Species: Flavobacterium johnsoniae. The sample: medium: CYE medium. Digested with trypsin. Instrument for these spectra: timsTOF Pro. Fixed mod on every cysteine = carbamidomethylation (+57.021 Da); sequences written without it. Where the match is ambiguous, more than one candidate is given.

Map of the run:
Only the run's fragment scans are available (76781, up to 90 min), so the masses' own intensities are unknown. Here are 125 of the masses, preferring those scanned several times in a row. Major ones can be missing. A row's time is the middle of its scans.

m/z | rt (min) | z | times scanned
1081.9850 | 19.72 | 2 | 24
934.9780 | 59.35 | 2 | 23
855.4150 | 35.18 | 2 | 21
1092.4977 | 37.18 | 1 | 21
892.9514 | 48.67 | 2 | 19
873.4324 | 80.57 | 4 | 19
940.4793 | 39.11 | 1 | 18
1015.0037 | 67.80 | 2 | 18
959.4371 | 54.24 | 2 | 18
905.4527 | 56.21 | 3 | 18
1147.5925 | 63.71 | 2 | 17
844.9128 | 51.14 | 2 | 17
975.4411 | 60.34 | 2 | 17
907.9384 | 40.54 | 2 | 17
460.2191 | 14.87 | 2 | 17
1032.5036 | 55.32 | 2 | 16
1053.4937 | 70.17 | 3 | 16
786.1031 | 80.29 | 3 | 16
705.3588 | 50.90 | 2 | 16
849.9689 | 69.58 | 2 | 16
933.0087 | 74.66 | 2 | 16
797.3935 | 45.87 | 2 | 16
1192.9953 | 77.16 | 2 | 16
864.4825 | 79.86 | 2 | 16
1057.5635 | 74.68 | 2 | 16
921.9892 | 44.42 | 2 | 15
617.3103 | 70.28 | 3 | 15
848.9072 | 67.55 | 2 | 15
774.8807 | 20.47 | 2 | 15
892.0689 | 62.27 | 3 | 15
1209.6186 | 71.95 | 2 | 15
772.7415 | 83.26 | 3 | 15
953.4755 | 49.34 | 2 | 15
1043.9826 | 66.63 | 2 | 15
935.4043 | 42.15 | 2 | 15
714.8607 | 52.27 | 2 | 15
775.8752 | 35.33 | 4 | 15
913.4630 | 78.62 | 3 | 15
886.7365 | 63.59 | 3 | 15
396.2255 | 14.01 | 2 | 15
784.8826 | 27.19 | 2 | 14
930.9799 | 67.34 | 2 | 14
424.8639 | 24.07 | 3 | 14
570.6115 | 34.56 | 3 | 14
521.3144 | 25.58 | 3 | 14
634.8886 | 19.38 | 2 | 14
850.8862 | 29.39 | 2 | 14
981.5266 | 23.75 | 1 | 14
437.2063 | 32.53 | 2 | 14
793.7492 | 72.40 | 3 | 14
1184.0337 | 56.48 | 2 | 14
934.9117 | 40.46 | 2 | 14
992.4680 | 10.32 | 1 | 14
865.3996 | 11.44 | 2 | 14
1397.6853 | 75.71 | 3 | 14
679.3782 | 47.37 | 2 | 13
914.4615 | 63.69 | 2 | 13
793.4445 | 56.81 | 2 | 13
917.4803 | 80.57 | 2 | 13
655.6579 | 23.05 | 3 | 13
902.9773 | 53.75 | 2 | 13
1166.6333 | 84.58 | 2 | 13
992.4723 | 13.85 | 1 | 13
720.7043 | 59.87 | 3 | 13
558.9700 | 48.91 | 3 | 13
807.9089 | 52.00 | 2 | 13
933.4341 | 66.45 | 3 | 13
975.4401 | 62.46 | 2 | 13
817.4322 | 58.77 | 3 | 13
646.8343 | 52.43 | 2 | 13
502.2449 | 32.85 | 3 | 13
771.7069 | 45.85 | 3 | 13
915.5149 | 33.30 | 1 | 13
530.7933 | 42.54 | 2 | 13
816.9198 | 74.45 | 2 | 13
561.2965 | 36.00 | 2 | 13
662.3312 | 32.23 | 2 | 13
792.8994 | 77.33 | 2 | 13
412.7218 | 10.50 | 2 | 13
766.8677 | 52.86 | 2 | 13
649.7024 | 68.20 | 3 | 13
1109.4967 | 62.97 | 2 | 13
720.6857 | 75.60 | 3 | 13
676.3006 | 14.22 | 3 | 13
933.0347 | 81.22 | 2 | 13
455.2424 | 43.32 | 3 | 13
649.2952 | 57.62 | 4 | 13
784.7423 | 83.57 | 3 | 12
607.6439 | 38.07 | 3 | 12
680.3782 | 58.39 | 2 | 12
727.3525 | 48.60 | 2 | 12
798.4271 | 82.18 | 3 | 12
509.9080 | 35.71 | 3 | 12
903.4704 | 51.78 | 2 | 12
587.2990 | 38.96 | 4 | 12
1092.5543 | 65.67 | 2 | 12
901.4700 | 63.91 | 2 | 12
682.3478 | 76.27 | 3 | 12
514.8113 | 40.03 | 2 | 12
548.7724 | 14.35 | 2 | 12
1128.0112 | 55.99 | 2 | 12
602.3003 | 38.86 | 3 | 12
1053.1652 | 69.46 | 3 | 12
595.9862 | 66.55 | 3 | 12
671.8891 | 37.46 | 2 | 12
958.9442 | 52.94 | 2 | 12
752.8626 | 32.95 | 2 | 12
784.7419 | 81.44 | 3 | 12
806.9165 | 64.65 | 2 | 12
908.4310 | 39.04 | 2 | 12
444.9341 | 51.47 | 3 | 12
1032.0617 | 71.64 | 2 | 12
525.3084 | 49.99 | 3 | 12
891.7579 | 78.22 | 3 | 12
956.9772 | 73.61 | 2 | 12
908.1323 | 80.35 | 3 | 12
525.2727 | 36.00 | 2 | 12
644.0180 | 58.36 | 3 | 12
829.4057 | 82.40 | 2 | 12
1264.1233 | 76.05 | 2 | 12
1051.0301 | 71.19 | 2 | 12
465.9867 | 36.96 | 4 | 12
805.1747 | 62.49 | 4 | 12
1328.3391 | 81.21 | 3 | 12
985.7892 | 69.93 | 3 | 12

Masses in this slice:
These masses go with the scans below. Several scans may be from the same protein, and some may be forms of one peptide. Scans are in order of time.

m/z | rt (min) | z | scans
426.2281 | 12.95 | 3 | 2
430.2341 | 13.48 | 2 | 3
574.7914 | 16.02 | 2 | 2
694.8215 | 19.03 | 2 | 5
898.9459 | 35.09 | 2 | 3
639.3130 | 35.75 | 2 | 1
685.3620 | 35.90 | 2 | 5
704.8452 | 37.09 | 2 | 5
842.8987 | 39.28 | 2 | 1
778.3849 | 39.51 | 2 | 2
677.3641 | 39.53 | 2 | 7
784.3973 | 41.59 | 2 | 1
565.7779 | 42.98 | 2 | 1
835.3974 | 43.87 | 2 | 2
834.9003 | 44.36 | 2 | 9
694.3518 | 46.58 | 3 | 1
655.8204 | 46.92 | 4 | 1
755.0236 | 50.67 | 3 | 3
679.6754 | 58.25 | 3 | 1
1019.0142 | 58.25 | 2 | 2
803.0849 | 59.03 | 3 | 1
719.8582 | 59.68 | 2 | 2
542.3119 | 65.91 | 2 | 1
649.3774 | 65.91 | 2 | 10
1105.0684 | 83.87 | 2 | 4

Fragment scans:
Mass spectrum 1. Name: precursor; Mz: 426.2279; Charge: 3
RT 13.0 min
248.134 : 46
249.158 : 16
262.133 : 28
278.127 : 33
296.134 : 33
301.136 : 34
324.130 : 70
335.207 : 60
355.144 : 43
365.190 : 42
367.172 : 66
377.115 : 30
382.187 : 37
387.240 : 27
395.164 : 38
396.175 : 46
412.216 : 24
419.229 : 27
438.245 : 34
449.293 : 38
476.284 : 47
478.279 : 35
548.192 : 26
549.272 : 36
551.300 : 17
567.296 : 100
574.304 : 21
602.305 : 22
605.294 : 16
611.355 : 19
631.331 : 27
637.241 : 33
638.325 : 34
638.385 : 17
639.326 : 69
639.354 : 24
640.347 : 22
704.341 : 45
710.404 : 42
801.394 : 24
Ranked matches: {"KYLAYAEGHPK": "90%"}
Interpreted peaks: y4 = 438.245, y5 = 567.296, y6 = 638.325, y7 = 801.394, b4 = 476.284, b5 = 639.354, y5-H2O = 549.272, b3-H2O = 387.240, a5 = 611.355, internal EGH = 324.130, internal LAYA = 419.229

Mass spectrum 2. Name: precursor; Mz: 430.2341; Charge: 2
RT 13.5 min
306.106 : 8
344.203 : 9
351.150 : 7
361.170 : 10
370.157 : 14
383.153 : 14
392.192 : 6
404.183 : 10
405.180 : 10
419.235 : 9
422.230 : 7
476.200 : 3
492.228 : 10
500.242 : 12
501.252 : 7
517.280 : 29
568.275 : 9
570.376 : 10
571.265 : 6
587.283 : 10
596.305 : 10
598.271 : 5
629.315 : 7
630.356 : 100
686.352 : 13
Ranked matches: {"TQIINDR": "90%"}
Interpreted peaks: y3 = 404.183, y4 = 517.280, y5 = 630.356, y4-NH3 = 500.242

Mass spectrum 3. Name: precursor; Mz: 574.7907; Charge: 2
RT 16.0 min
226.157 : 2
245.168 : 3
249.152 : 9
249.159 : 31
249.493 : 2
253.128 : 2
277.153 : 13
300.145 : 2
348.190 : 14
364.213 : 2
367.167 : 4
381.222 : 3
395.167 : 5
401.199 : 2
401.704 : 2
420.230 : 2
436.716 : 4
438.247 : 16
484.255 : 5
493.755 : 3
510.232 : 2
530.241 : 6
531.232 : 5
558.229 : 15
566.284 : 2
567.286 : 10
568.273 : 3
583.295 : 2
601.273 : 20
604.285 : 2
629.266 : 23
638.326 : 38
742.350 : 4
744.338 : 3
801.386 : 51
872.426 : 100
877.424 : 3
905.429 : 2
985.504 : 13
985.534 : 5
Against scan 1, this peptide measures about 128.10 Da lighter. Recurring here: that scan's y4, y5, y6 and y7. Shifted by that mass: that scan's b4 to 348.190 (b3 here).
Ranked matches: {"YLAYAEGHPK": "99%"}
Interpreted peaks: y3 = 381.222, y4 = 438.247, y5 = 567.286, y6 = 638.326, y7 = 801.386, y7++ = 401.199, y8 = 872.426, y8++ = 436.716, y9 = 985.504, b2 = 277.153, b3 = 348.190, y9-H2O++ = 484.255, a2 = 249.159, p-NH3++ = 566.284, internal AEGH = 395.167

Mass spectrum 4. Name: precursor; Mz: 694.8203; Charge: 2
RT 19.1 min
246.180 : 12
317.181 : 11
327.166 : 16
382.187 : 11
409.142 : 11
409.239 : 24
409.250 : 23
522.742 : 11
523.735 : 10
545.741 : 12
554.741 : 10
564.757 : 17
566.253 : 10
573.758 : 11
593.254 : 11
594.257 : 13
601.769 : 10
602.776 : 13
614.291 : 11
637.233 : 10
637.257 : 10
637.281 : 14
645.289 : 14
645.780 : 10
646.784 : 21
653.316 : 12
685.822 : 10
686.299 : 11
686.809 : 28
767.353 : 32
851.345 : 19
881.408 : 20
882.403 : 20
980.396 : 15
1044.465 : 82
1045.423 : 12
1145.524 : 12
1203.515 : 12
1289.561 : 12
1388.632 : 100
Ranked matches: {"VSGTYNNDEYVK": "99%"}
Interpreted peaks: y2 = 246.180, y3 = 409.250, y5 = 653.316, y6 = 767.353, y7 = 881.408, y8 = 1044.465, y8++ = 522.742, y9 = 1145.524, y10++ = 601.769, y11 = 1289.561, y11++ = 645.289, b8 = 851.345, b9 = 980.396, y9-NH3++ = 564.757, y10-NH3++ = 593.254, b4-H2O = 327.166, p-H2O++ = 685.822, p-NH3++ = 686.299, p = 1388.632

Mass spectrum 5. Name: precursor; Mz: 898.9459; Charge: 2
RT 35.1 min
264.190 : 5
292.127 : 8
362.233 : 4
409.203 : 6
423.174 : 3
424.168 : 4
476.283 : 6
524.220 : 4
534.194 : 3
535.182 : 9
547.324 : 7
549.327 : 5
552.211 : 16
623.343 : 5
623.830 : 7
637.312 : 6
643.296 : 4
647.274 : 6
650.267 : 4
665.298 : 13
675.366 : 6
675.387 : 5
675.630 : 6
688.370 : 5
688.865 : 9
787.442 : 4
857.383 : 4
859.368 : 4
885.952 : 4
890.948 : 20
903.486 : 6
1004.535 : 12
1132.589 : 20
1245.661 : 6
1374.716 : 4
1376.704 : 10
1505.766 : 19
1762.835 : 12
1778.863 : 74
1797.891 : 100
Ranked matches: {"QYMEIQTEVQANSKK": "99%"}
Interpreted peaks: y3 = 362.233, y4 = 476.283, y5 = 547.324, y6 = 675.387, y8 = 903.486, y9 = 1004.535, y10 = 1132.589, y11 = 1245.661, y11++ = 623.343, y12 = 1374.716, y13 = 1505.766, b2 = 292.127, b3 = 423.174, b4 = 552.211, b5 = 665.298, b4-H2O = 534.194, b4-NH3 = 535.182, b5-H2O = 647.274, a4 = 524.220

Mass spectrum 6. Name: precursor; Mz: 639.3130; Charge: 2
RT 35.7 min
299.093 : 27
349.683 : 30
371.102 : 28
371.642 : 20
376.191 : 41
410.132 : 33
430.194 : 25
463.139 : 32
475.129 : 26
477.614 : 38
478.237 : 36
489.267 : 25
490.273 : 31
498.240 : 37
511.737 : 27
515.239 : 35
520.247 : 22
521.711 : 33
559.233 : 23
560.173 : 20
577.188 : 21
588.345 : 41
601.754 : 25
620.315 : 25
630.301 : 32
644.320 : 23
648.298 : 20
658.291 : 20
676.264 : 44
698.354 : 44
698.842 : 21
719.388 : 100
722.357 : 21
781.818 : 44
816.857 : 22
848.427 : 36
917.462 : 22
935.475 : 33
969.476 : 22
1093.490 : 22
Ranked matches: {"INDSEMVLSNR": "99%"}
Interpreted peaks: y3 = 376.191, y5 = 588.345, y6 = 719.388, y7 = 848.427, y8 = 935.475, b4 = 430.194, b5 = 559.233, y8-H2O = 917.462, p-H2O++ = 630.301

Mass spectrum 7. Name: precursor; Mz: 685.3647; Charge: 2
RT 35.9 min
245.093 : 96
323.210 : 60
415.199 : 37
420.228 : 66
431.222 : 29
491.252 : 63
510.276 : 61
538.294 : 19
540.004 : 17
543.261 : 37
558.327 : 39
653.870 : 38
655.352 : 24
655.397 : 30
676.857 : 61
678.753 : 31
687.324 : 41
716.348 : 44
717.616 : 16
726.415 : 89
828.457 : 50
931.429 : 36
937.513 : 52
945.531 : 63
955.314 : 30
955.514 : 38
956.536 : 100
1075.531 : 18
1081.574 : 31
Ranked matches: {"M(+15.99)PAVGATAPPVGSAK": "90%"}
Interpreted peaks: y6 = 558.327, y8 = 726.415, y11 = 955.514, b2 = 245.093, b4 = 415.199, b6 = 543.261, y11-H2O = 937.513, p-NH3++ = 676.857

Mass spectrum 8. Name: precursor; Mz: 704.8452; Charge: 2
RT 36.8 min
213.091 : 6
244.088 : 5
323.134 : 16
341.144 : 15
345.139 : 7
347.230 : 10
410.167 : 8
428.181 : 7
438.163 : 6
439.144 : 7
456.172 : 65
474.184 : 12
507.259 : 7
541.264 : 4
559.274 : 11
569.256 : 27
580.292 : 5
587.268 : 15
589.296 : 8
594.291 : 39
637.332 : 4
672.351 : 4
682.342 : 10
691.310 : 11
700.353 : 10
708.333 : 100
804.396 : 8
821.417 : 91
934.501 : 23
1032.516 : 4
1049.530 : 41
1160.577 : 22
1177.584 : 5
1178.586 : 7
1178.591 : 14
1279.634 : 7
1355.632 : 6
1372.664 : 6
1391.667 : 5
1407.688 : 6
Ranked matches: not identified
Some peaks fit a peptide that may have been co-isolated: ETQDLLNSCTVK (2+), giving y3 = 347.230, b4 = 474.184, y4 = 507.259, b5 = 587.268, y5 = 594.291, b6 = 700.353, y6 = 708.333, y7 = 821.417, y8 = 934.501, y9 = 1049.530, y10 = 1177.584

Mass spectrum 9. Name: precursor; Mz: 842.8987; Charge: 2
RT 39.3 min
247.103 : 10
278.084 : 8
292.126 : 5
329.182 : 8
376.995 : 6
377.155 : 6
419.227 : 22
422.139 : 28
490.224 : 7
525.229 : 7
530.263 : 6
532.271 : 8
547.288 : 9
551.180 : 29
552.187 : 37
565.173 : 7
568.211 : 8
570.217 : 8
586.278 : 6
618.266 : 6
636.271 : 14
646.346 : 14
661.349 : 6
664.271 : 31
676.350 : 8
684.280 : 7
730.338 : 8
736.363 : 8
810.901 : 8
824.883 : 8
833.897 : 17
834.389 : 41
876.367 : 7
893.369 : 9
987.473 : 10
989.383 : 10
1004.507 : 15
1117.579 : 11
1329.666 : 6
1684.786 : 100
Ranked matches: {"QYM(+15.99)EIQTEVQANSK": "90%"}
Interpreted peaks: y4 = 419.227, y5 = 547.288, y6 = 646.346, y9 = 1004.507, y10 = 1117.579, b2 = 292.126, b4 = 568.211, y5-NH3 = 530.263, y9-NH3 = 987.473, y12-CH4SO = 1329.666, b3-NH3 = 422.139, b4-NH3 = 551.180, b5-NH3 = 664.271, b7-NH3 = 893.369, p-CH4SO++ = 810.901, p-H2O++ = 833.897, p-NH3++ = 834.389, p = 1684.786

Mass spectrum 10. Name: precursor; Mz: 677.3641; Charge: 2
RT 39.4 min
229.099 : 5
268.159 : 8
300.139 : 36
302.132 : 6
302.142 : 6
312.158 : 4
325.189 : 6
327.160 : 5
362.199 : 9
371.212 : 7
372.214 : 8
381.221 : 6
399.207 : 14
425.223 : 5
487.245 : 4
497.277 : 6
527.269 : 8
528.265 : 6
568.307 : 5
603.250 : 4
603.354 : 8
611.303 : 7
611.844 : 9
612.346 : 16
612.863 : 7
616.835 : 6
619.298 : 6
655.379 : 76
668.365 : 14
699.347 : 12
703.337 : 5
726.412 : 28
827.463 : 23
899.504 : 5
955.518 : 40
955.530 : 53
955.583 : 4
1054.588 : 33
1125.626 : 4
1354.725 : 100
Relative to scan 7, this peptide measures about 16.00 Da lighter. Shared peaks include scan 7's y8 and y11. Moved by the same mass: that scan's b2 to 229.099, b4 to 399.207, b6 to 527.269.
Ranked matches: {"MPAVGATAPPVGSAK": "99%"}
Interpreted peaks: y4 = 362.199, y7 = 655.379, y8 = 726.412, y9 = 827.463, y11 = 955.518, y12 = 1054.588, y13 = 1125.626, y14++ = 611.844, b2 = 229.099, b3 = 300.139, b4 = 399.207, b6 = 527.269, b8 = 699.347, a4 = 371.212, p-H2O++ = 668.365, internal PAVG = 325.189

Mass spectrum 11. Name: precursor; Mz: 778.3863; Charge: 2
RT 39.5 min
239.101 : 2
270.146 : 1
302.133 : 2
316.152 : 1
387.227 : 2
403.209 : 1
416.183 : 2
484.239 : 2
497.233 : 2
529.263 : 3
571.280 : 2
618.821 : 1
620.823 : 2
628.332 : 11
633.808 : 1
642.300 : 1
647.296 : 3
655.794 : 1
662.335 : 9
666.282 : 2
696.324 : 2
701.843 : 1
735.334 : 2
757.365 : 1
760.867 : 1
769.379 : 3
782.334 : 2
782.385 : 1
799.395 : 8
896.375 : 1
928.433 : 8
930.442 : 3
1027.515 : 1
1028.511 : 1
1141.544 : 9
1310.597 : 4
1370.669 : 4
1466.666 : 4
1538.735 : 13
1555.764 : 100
Ranked matches: {"QGLTEVGYEVSM(+15.99)VK": "90%"}
Interpreted peaks: y9 = 1027.515, b5 = 529.263, b6 = 628.332, b12 = 1310.597, p-H2O++ = 769.379, p = 1555.764, y9 isotope = 1028.511

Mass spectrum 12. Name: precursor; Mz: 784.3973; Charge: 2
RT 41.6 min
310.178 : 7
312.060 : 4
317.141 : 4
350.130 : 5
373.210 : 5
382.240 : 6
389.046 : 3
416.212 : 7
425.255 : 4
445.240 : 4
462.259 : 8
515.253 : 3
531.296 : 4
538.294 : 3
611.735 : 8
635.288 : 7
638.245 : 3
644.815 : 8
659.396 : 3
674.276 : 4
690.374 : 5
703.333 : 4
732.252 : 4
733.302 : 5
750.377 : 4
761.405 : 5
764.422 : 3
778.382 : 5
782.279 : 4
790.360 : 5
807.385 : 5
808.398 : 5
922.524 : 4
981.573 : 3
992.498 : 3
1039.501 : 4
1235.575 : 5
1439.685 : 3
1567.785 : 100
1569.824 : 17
Ranked matches: {"KAESLYN(+0.98)ALDESVK": "98%"}
Interpreted peaks: y4 = 462.259, y6 = 690.374, y7 = 761.405, y9 = 1039.501, y13 = 1439.685, b4 = 416.212, b7 = 807.385, b11 = 1235.575, b7-NH3 = 790.360, p = 1567.785

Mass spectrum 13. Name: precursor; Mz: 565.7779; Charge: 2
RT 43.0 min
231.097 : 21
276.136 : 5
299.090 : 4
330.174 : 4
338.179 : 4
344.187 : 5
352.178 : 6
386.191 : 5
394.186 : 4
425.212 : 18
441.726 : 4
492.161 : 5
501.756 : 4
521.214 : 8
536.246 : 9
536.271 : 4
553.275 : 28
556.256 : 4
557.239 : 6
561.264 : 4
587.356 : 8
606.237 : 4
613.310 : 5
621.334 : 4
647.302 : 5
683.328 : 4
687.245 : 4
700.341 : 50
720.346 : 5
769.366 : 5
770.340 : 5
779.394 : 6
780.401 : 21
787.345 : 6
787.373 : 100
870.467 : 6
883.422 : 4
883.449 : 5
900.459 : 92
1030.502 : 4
Ranked matches: {"TELSFQSYR": "99%"}
Interpreted peaks: y2 = 338.179, y3 = 425.212, y4 = 553.275, y5 = 700.341, y6 = 787.373, y6++ = 394.186, y7 = 900.459, b2 = 231.097, b3 = 344.187, y4-NH3 = 536.246, y5-NH3 = 683.328, y6-H2O = 769.366, y6-NH3 = 770.340, y7-NH3 = 883.422, y7-H2O++ = 441.726, internal FQ = 276.136

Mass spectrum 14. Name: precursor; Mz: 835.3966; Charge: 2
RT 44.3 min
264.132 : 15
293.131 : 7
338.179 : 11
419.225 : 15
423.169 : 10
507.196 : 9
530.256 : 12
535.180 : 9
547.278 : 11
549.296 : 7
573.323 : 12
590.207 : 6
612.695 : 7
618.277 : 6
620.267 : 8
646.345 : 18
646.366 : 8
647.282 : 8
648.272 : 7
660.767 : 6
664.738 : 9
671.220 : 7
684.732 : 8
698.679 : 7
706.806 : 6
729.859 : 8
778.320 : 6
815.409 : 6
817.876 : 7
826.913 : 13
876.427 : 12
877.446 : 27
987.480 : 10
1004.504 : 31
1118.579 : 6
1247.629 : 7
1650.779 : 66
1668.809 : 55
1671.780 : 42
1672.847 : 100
Ranked matches: {"QYMEIQTEVQANSK selected as M+1": "85%"}
Interpreted peaks: y4 = 419.225, y5 = 547.278, y6 = 646.345, y8 = 876.427, y9 = 1004.504, b3 = 423.169, y5-NH3 = 530.256, y9-NH3 = 987.480, b4-NH3 = 535.180, b5-H2O = 647.282, b5-NH3 = 648.272, a2 = 264.132

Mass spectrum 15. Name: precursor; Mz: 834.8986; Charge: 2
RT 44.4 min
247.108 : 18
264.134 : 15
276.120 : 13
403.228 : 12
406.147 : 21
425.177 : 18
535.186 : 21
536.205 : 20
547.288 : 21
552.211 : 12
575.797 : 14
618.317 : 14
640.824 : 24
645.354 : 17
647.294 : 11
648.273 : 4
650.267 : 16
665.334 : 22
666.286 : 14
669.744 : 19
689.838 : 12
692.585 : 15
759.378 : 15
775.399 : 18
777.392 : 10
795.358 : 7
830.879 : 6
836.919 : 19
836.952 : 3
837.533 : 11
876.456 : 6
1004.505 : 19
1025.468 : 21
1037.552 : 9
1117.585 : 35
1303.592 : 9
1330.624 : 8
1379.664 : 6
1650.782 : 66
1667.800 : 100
Relative to scan 9, this peptide measures about 16.00 Da lighter. Shared peaks include that scan's y5, y9 and y10. Moved by the same mass: that scan's b4 to 552.211.
Ranked matches: {"QYMEIQTEVQANSK": "90%"}
Interpreted peaks: y5 = 547.288, y7 = 775.399, y8 = 876.456, y9 = 1004.505, y10 = 1117.585, b4 = 552.211, b3-NH3 = 406.147, b4-NH3 = 535.186, b5-H2O = 647.294, b5-NH3 = 648.273, b11-H2O = 1303.592, a2 = 264.134

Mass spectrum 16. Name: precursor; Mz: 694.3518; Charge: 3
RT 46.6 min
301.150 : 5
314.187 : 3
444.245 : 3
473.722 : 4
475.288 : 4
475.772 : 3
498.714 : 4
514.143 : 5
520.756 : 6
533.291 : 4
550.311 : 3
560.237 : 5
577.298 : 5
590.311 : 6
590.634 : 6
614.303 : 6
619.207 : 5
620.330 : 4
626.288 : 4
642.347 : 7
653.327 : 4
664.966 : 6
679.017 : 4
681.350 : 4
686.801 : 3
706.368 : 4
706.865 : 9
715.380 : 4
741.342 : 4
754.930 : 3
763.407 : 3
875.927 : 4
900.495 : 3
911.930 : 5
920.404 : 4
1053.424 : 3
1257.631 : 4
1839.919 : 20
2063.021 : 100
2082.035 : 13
Ranked matches: {"QIAEDLGKLDSYSADEKAK": "60%"}
Interpreted peaks: y4 = 475.288, y5 = 590.311, y13++ = 706.368, y17 = 1839.919, y16-H2O++ = 875.927, y17-NH3++ = 911.930, b6-NH3 = 653.327, b9-H2O++ = 475.772, b10-H2O++ = 533.291, b11-NH3++ = 577.298

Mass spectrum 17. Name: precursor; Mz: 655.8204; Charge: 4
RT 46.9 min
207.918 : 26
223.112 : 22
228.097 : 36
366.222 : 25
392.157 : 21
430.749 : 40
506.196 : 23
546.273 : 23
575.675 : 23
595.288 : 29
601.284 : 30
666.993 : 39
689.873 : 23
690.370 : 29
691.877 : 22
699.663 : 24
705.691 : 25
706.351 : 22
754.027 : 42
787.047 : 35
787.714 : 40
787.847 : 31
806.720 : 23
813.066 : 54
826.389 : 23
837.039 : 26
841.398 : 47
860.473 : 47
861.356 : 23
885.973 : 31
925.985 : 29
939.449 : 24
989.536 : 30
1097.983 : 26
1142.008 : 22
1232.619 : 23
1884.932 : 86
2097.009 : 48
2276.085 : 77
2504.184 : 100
Ranked matches: {"VSGTYNNDEYVKFNEELNKTQK": "90%"}
Interpreted peaks: y6++ = 366.222, y7 = 860.473, y7++ = 430.749, y8 = 989.536, y11++ = 689.873, y15 = 1884.932, y16+++ = 666.993, y18 = 2276.085, y10-H2O = 1232.619, y21-NH3 = 2504.184, internal YNN = 392.157, y11++ isotope = 690.370

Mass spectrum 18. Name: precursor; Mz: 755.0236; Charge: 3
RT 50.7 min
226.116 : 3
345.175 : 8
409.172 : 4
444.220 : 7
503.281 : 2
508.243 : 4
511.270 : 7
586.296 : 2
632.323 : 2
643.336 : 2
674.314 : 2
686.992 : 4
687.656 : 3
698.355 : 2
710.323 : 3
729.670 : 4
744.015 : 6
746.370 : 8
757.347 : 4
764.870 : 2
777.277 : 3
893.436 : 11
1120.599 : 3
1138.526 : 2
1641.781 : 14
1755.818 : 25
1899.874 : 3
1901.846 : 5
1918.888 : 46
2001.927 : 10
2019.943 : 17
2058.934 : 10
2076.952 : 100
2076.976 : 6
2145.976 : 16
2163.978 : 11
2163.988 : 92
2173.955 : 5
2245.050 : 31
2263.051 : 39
Compared with scan 17, the neutral mass is about 357.20 Da lighter. Shifted by that mass, divided by the ion's charge: that scan's y7 to 503.281 (y4 here), y8 to 632.323 (y5 here), y11++ to 511.270 (y8++ here), y18 to 1918.888 (y15 here).
Ranked matches: {"VSGTYNNDEYVKFNEELNK": "99%"}
Interpreted peaks: y4 = 503.281, y5 = 632.323, y6 = 746.370, y7 = 893.436, y8++ = 511.270, y9 = 1120.599, y13 = 1641.781, y14 = 1755.818, y15 = 1918.888, y16 = 2019.943, y17 = 2076.952, y18 = 2163.988, b4 = 345.175, b5 = 508.243, y15-NH3 = 1901.846, y16-H2O = 2001.927, y17-H2O = 2058.934, y18-H2O = 2145.976, b3-H2O = 226.116, p = 2263.051, internal SGTY = 409.172

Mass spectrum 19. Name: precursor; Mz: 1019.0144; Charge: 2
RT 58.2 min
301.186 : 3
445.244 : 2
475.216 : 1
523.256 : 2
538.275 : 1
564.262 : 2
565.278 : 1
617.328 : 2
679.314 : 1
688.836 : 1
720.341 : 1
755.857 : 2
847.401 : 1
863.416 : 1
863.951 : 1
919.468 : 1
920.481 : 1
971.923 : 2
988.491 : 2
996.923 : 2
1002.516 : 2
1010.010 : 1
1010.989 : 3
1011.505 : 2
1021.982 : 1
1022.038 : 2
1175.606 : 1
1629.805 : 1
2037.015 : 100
Ranked matches: {"AESLYNALDESVKNTTPGK": "60%"}
Interpreted peaks: y3 = 301.186, y6 = 617.328, y11 = 1175.606, b5 = 564.262, p-H2O++ = 1010.010, p = 2037.015

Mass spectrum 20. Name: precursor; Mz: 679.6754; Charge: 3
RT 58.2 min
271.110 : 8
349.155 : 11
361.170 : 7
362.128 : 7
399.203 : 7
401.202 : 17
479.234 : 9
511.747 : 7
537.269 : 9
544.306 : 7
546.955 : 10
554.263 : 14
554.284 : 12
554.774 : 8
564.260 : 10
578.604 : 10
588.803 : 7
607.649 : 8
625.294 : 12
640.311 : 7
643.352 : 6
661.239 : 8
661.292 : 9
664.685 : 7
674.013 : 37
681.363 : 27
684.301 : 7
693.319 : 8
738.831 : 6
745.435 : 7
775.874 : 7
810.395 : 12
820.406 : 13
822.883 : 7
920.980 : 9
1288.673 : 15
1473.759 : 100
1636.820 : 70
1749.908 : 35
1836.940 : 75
Ranked matches: {"AESLYNALDESVKNTTPGK": "90%"}
Interpreted peaks: y12 = 1288.673, y14 = 1473.759, y15 = 1636.820, y16 = 1749.908, y17 = 1836.940, b4 = 401.202, b5 = 564.260, y15-NH3++ = 810.395, b6-NH3 = 661.292, p-NH3+++ = 674.013

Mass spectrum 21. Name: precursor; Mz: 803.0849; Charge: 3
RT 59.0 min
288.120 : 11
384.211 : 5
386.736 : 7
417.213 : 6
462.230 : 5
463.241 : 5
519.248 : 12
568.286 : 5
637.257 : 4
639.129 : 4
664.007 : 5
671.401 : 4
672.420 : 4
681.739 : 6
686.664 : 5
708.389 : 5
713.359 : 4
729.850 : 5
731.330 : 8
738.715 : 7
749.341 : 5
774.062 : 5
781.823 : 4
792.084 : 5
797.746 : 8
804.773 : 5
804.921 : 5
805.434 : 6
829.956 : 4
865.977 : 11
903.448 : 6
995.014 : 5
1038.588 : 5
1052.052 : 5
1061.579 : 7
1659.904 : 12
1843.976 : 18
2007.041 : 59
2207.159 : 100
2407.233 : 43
Relative to scan 20, this peptide measures about 370.23 Da heavier. Moved by the same mass: that scan's y14 to 1843.976 (y17 here), y15 to 2007.041 (y18 here), y17 to 2207.159 (y20 here).
Ranked matches: {"AESLYNALDESVKNTTPGKEIK": "90%"}
Interpreted peaks: y6 = 671.401, y7++ = 386.736, y15++ = 829.956, y17 = 1843.976, y18 = 2007.041, y20 = 2207.159, b3 = 288.120, b7 = 749.341, y18-H2O++ = 995.014, y19-NH3++ = 1052.052, b7-H2O = 731.330, p = 2407.233

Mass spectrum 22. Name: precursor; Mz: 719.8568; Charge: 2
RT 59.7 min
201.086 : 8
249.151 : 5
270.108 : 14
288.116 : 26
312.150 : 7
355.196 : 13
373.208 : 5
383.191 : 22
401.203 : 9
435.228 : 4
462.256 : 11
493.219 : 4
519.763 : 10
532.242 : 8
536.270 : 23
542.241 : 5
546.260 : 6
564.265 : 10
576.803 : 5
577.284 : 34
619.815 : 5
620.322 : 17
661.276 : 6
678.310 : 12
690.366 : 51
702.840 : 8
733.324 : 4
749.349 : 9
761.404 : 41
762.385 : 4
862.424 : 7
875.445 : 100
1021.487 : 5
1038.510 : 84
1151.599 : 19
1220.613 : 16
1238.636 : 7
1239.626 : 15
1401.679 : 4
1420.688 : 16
Compared with scan 20, the neutral mass is about 598.31 Da lighter. The peaks in common include that scan's b4 and b5. Moved by the same mass: scan 20's y12 to 690.366 (y6 here), y14 to 875.445 (y8 here), y15 to 1038.510 (y9 here), y16 to 1151.599 (y10 here), y17 to 1238.636 (y11 here).
Ranked matches: {"AESLYNALDESVK": "99%"}
Interpreted peaks: y4 = 462.256, y5 = 577.284, y6 = 690.366, y7 = 761.404, y8 = 875.445, y9 = 1038.510, y9++ = 519.763, y10 = 1151.599, y11 = 1238.636, y11++ = 619.815, b2 = 201.086, b3 = 288.116, b4 = 401.203, b5 = 564.265, b6 = 678.310, b7 = 749.349, b8 = 862.424, y9-NH3 = 1021.487, y11-H2O = 1220.613, b3-H2O = 270.108, b4-H2O = 383.191, b5-H2O = 546.260, b6-NH3 = 661.276, a4 = 373.208, a5 = 536.270

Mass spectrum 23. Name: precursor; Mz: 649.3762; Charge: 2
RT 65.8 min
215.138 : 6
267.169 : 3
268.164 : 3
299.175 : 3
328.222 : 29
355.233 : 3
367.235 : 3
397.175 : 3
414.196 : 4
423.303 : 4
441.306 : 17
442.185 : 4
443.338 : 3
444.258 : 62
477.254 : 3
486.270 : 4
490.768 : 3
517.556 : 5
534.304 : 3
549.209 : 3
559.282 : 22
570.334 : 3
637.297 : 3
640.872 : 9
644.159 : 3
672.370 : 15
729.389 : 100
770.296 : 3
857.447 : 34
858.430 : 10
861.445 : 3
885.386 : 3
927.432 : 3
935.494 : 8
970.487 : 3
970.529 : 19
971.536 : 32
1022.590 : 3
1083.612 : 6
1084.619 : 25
Ranked matches: {"TIILQGLDPATR": "99%"}
Interpreted peaks: y4 = 444.258, y5 = 559.282, y6 = 672.370, y7 = 729.389, y8 = 857.447, y9 = 970.529, y10 = 1083.612, b2 = 215.138, b3 = 328.222, b4 = 441.306, b10 = 1022.590, y9-NH3++ = 477.254, internal ILQ = 355.233, internal QGLD = 414.196

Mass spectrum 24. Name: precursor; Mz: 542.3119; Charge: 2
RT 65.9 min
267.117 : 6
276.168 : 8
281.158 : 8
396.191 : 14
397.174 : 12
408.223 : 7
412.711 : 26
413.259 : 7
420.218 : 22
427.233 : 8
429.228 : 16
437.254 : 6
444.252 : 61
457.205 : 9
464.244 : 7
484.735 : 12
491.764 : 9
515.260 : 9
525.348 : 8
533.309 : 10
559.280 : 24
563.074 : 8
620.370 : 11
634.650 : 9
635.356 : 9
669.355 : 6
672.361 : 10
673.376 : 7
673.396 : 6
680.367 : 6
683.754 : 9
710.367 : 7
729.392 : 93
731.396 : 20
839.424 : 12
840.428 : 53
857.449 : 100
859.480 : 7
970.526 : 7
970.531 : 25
Relative to scan 23, the neutral mass is about 214.13 Da lighter. Shared peaks include scan 23's y4, y5, y6, y7, y8 and y9.
Ranked matches: {"ILQGLDPATR": "99%"}
Interpreted peaks: y2 = 276.168, y4 = 444.252, y5 = 559.280, y6 = 672.361, y7 = 729.392, y8 = 857.449, y8++ = 429.228, y9 = 970.531, b5 = 525.348, y4-NH3 = 427.233, y8-H2O = 839.424, y8-NH3 = 840.428, y8-H2O++ = 420.218, p-H2O++ = 533.309

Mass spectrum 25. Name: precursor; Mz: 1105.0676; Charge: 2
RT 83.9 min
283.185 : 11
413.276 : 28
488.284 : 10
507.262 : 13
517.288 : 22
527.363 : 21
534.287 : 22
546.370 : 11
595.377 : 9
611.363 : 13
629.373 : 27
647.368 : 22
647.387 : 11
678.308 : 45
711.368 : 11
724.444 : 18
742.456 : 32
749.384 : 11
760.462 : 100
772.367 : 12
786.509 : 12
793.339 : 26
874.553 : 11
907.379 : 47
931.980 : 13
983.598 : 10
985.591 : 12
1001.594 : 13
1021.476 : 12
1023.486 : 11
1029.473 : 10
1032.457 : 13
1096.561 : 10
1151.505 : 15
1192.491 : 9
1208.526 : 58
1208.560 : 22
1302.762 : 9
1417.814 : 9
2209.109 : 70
Ranked matches: {"SFISVLILQGMINDPSTDMK": "90%"}
Interpreted peaks: y6 = 678.308, y7 = 793.339, y8 = 907.379, y10 = 1151.505, y11 = 1208.526, b5 = 534.287, b6 = 647.368, b7 = 760.462, b9 = 1001.594, b12 = 1302.762, b6-H2O = 629.373, b7-H2O = 742.456, b9-H2O = 983.598, p-NH3++ = 1096.561, p = 2209.109, internal ISVL = 413.276

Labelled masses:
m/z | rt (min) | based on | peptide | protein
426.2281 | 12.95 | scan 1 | KYLAYAEGHPK | DUF4369 domain-containing protein (A0A1M5QN41)
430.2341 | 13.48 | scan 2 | TQIINDR | argS
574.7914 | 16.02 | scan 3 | YLAYAEGHPK | DUF4369 domain-containing protein (A0A1M5QN41)
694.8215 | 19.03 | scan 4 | VSGTYNNDEYVK | DUF4369 domain-containing protein (A0A1M5QN41)
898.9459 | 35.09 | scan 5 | QYMEIQTEVQANSKK | DUF4369 domain-containing protein (A0A1M5QN41)
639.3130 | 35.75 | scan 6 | INDSEMVLSNR | DUF4266 domain-containing protein (A0A1J7BPA1)
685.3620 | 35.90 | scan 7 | M(+15.99)PAVGATAPPVGSAK | DUF4369 domain-containing protein (A0A1M5QN41)
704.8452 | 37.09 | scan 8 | unknown | -
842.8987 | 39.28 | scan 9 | QYM(+15.99)EIQTEVQANSK | DUF4369 domain-containing protein (A0A1M5QN41)
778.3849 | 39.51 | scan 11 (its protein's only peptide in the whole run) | QGLTEVGYEVSM(+15.99)VK | DeoR C terminal sensor domain-containing protein (A0A1M5J3U3) (rests on one peptide)
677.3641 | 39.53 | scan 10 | MPAVGATAPPVGSAK | DUF4369 domain-containing protein (A0A1M5QN41)
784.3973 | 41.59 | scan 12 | KAESLYN(+0.98)ALDESVK | DUF4369 domain-containing protein (A0A1M5QN41)
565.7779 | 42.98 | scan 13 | TELSFQSYR | DUF4266 domain-containing protein (A0A1J7BPA1)
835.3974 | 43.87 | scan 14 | QYMEIQTEVQANSK selected as M+1 | DUF4369 domain-containing protein (A0A1M5QN41)
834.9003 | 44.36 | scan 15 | QYMEIQTEVQANSK | DUF4369 domain-containing protein (A0A1M5QN41)
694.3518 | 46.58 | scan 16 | QIAEDLGKLDSYSADEKAK (uncertain) | argS, if the peptide is right
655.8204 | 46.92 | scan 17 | VSGTYNNDEYVKFNEELNKTQK | DUF4369 domain-containing protein (A0A1M5QN41)
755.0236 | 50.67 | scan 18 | VSGTYNNDEYVKFNEELNK | DUF4369 domain-containing protein (A0A1M5QN41)
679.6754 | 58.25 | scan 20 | AESLYNALDESVKNTTPGK | DUF4369 domain-containing protein (A0A1M5QN41)
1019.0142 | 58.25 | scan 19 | AESLYNALDESVKNTTPGK (uncertain) | DUF4369 domain-containing protein (A0A1M5QN41), if the peptide is right
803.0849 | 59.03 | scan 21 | AESLYNALDESVKNTTPGKEIK | DUF4369 domain-containing protein (A0A1M5QN41)
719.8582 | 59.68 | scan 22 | AESLYNALDESVK | DUF4369 domain-containing protein (A0A1M5QN41)
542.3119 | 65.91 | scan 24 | ILQGLDPATR | DUF4369 domain-containing protein (A0A1M5QN41)
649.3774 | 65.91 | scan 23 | TIILQGLDPATR | DUF4369 domain-containing protein (A0A1M5QN41)
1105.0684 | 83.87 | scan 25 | SFISVLILQGMINDPSTDMK | DUF4369 domain-containing protein (A0A1M5QN41)

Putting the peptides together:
- Scans 1, 3, 4, 5, 7, 9, 10, 12, 14, 15, 17, 18, 20, 21, 22, 23, 24 and 25: 15 peptides of DUF4369 domain-containing protein (SAMN05444388_107100, A0A1M5QN41). These scans cover residues 39-50, 111-132, 163-231 and 239-253 of its 253 residues. Scan 19 may belong here too.
- Scans 6 and 13: 2 peptides of DUF4266 domain-containing protein (BKM63_16690, A0A1J7BPA1). These scans cover residues 36-46 and 51-59 of its 77 residues.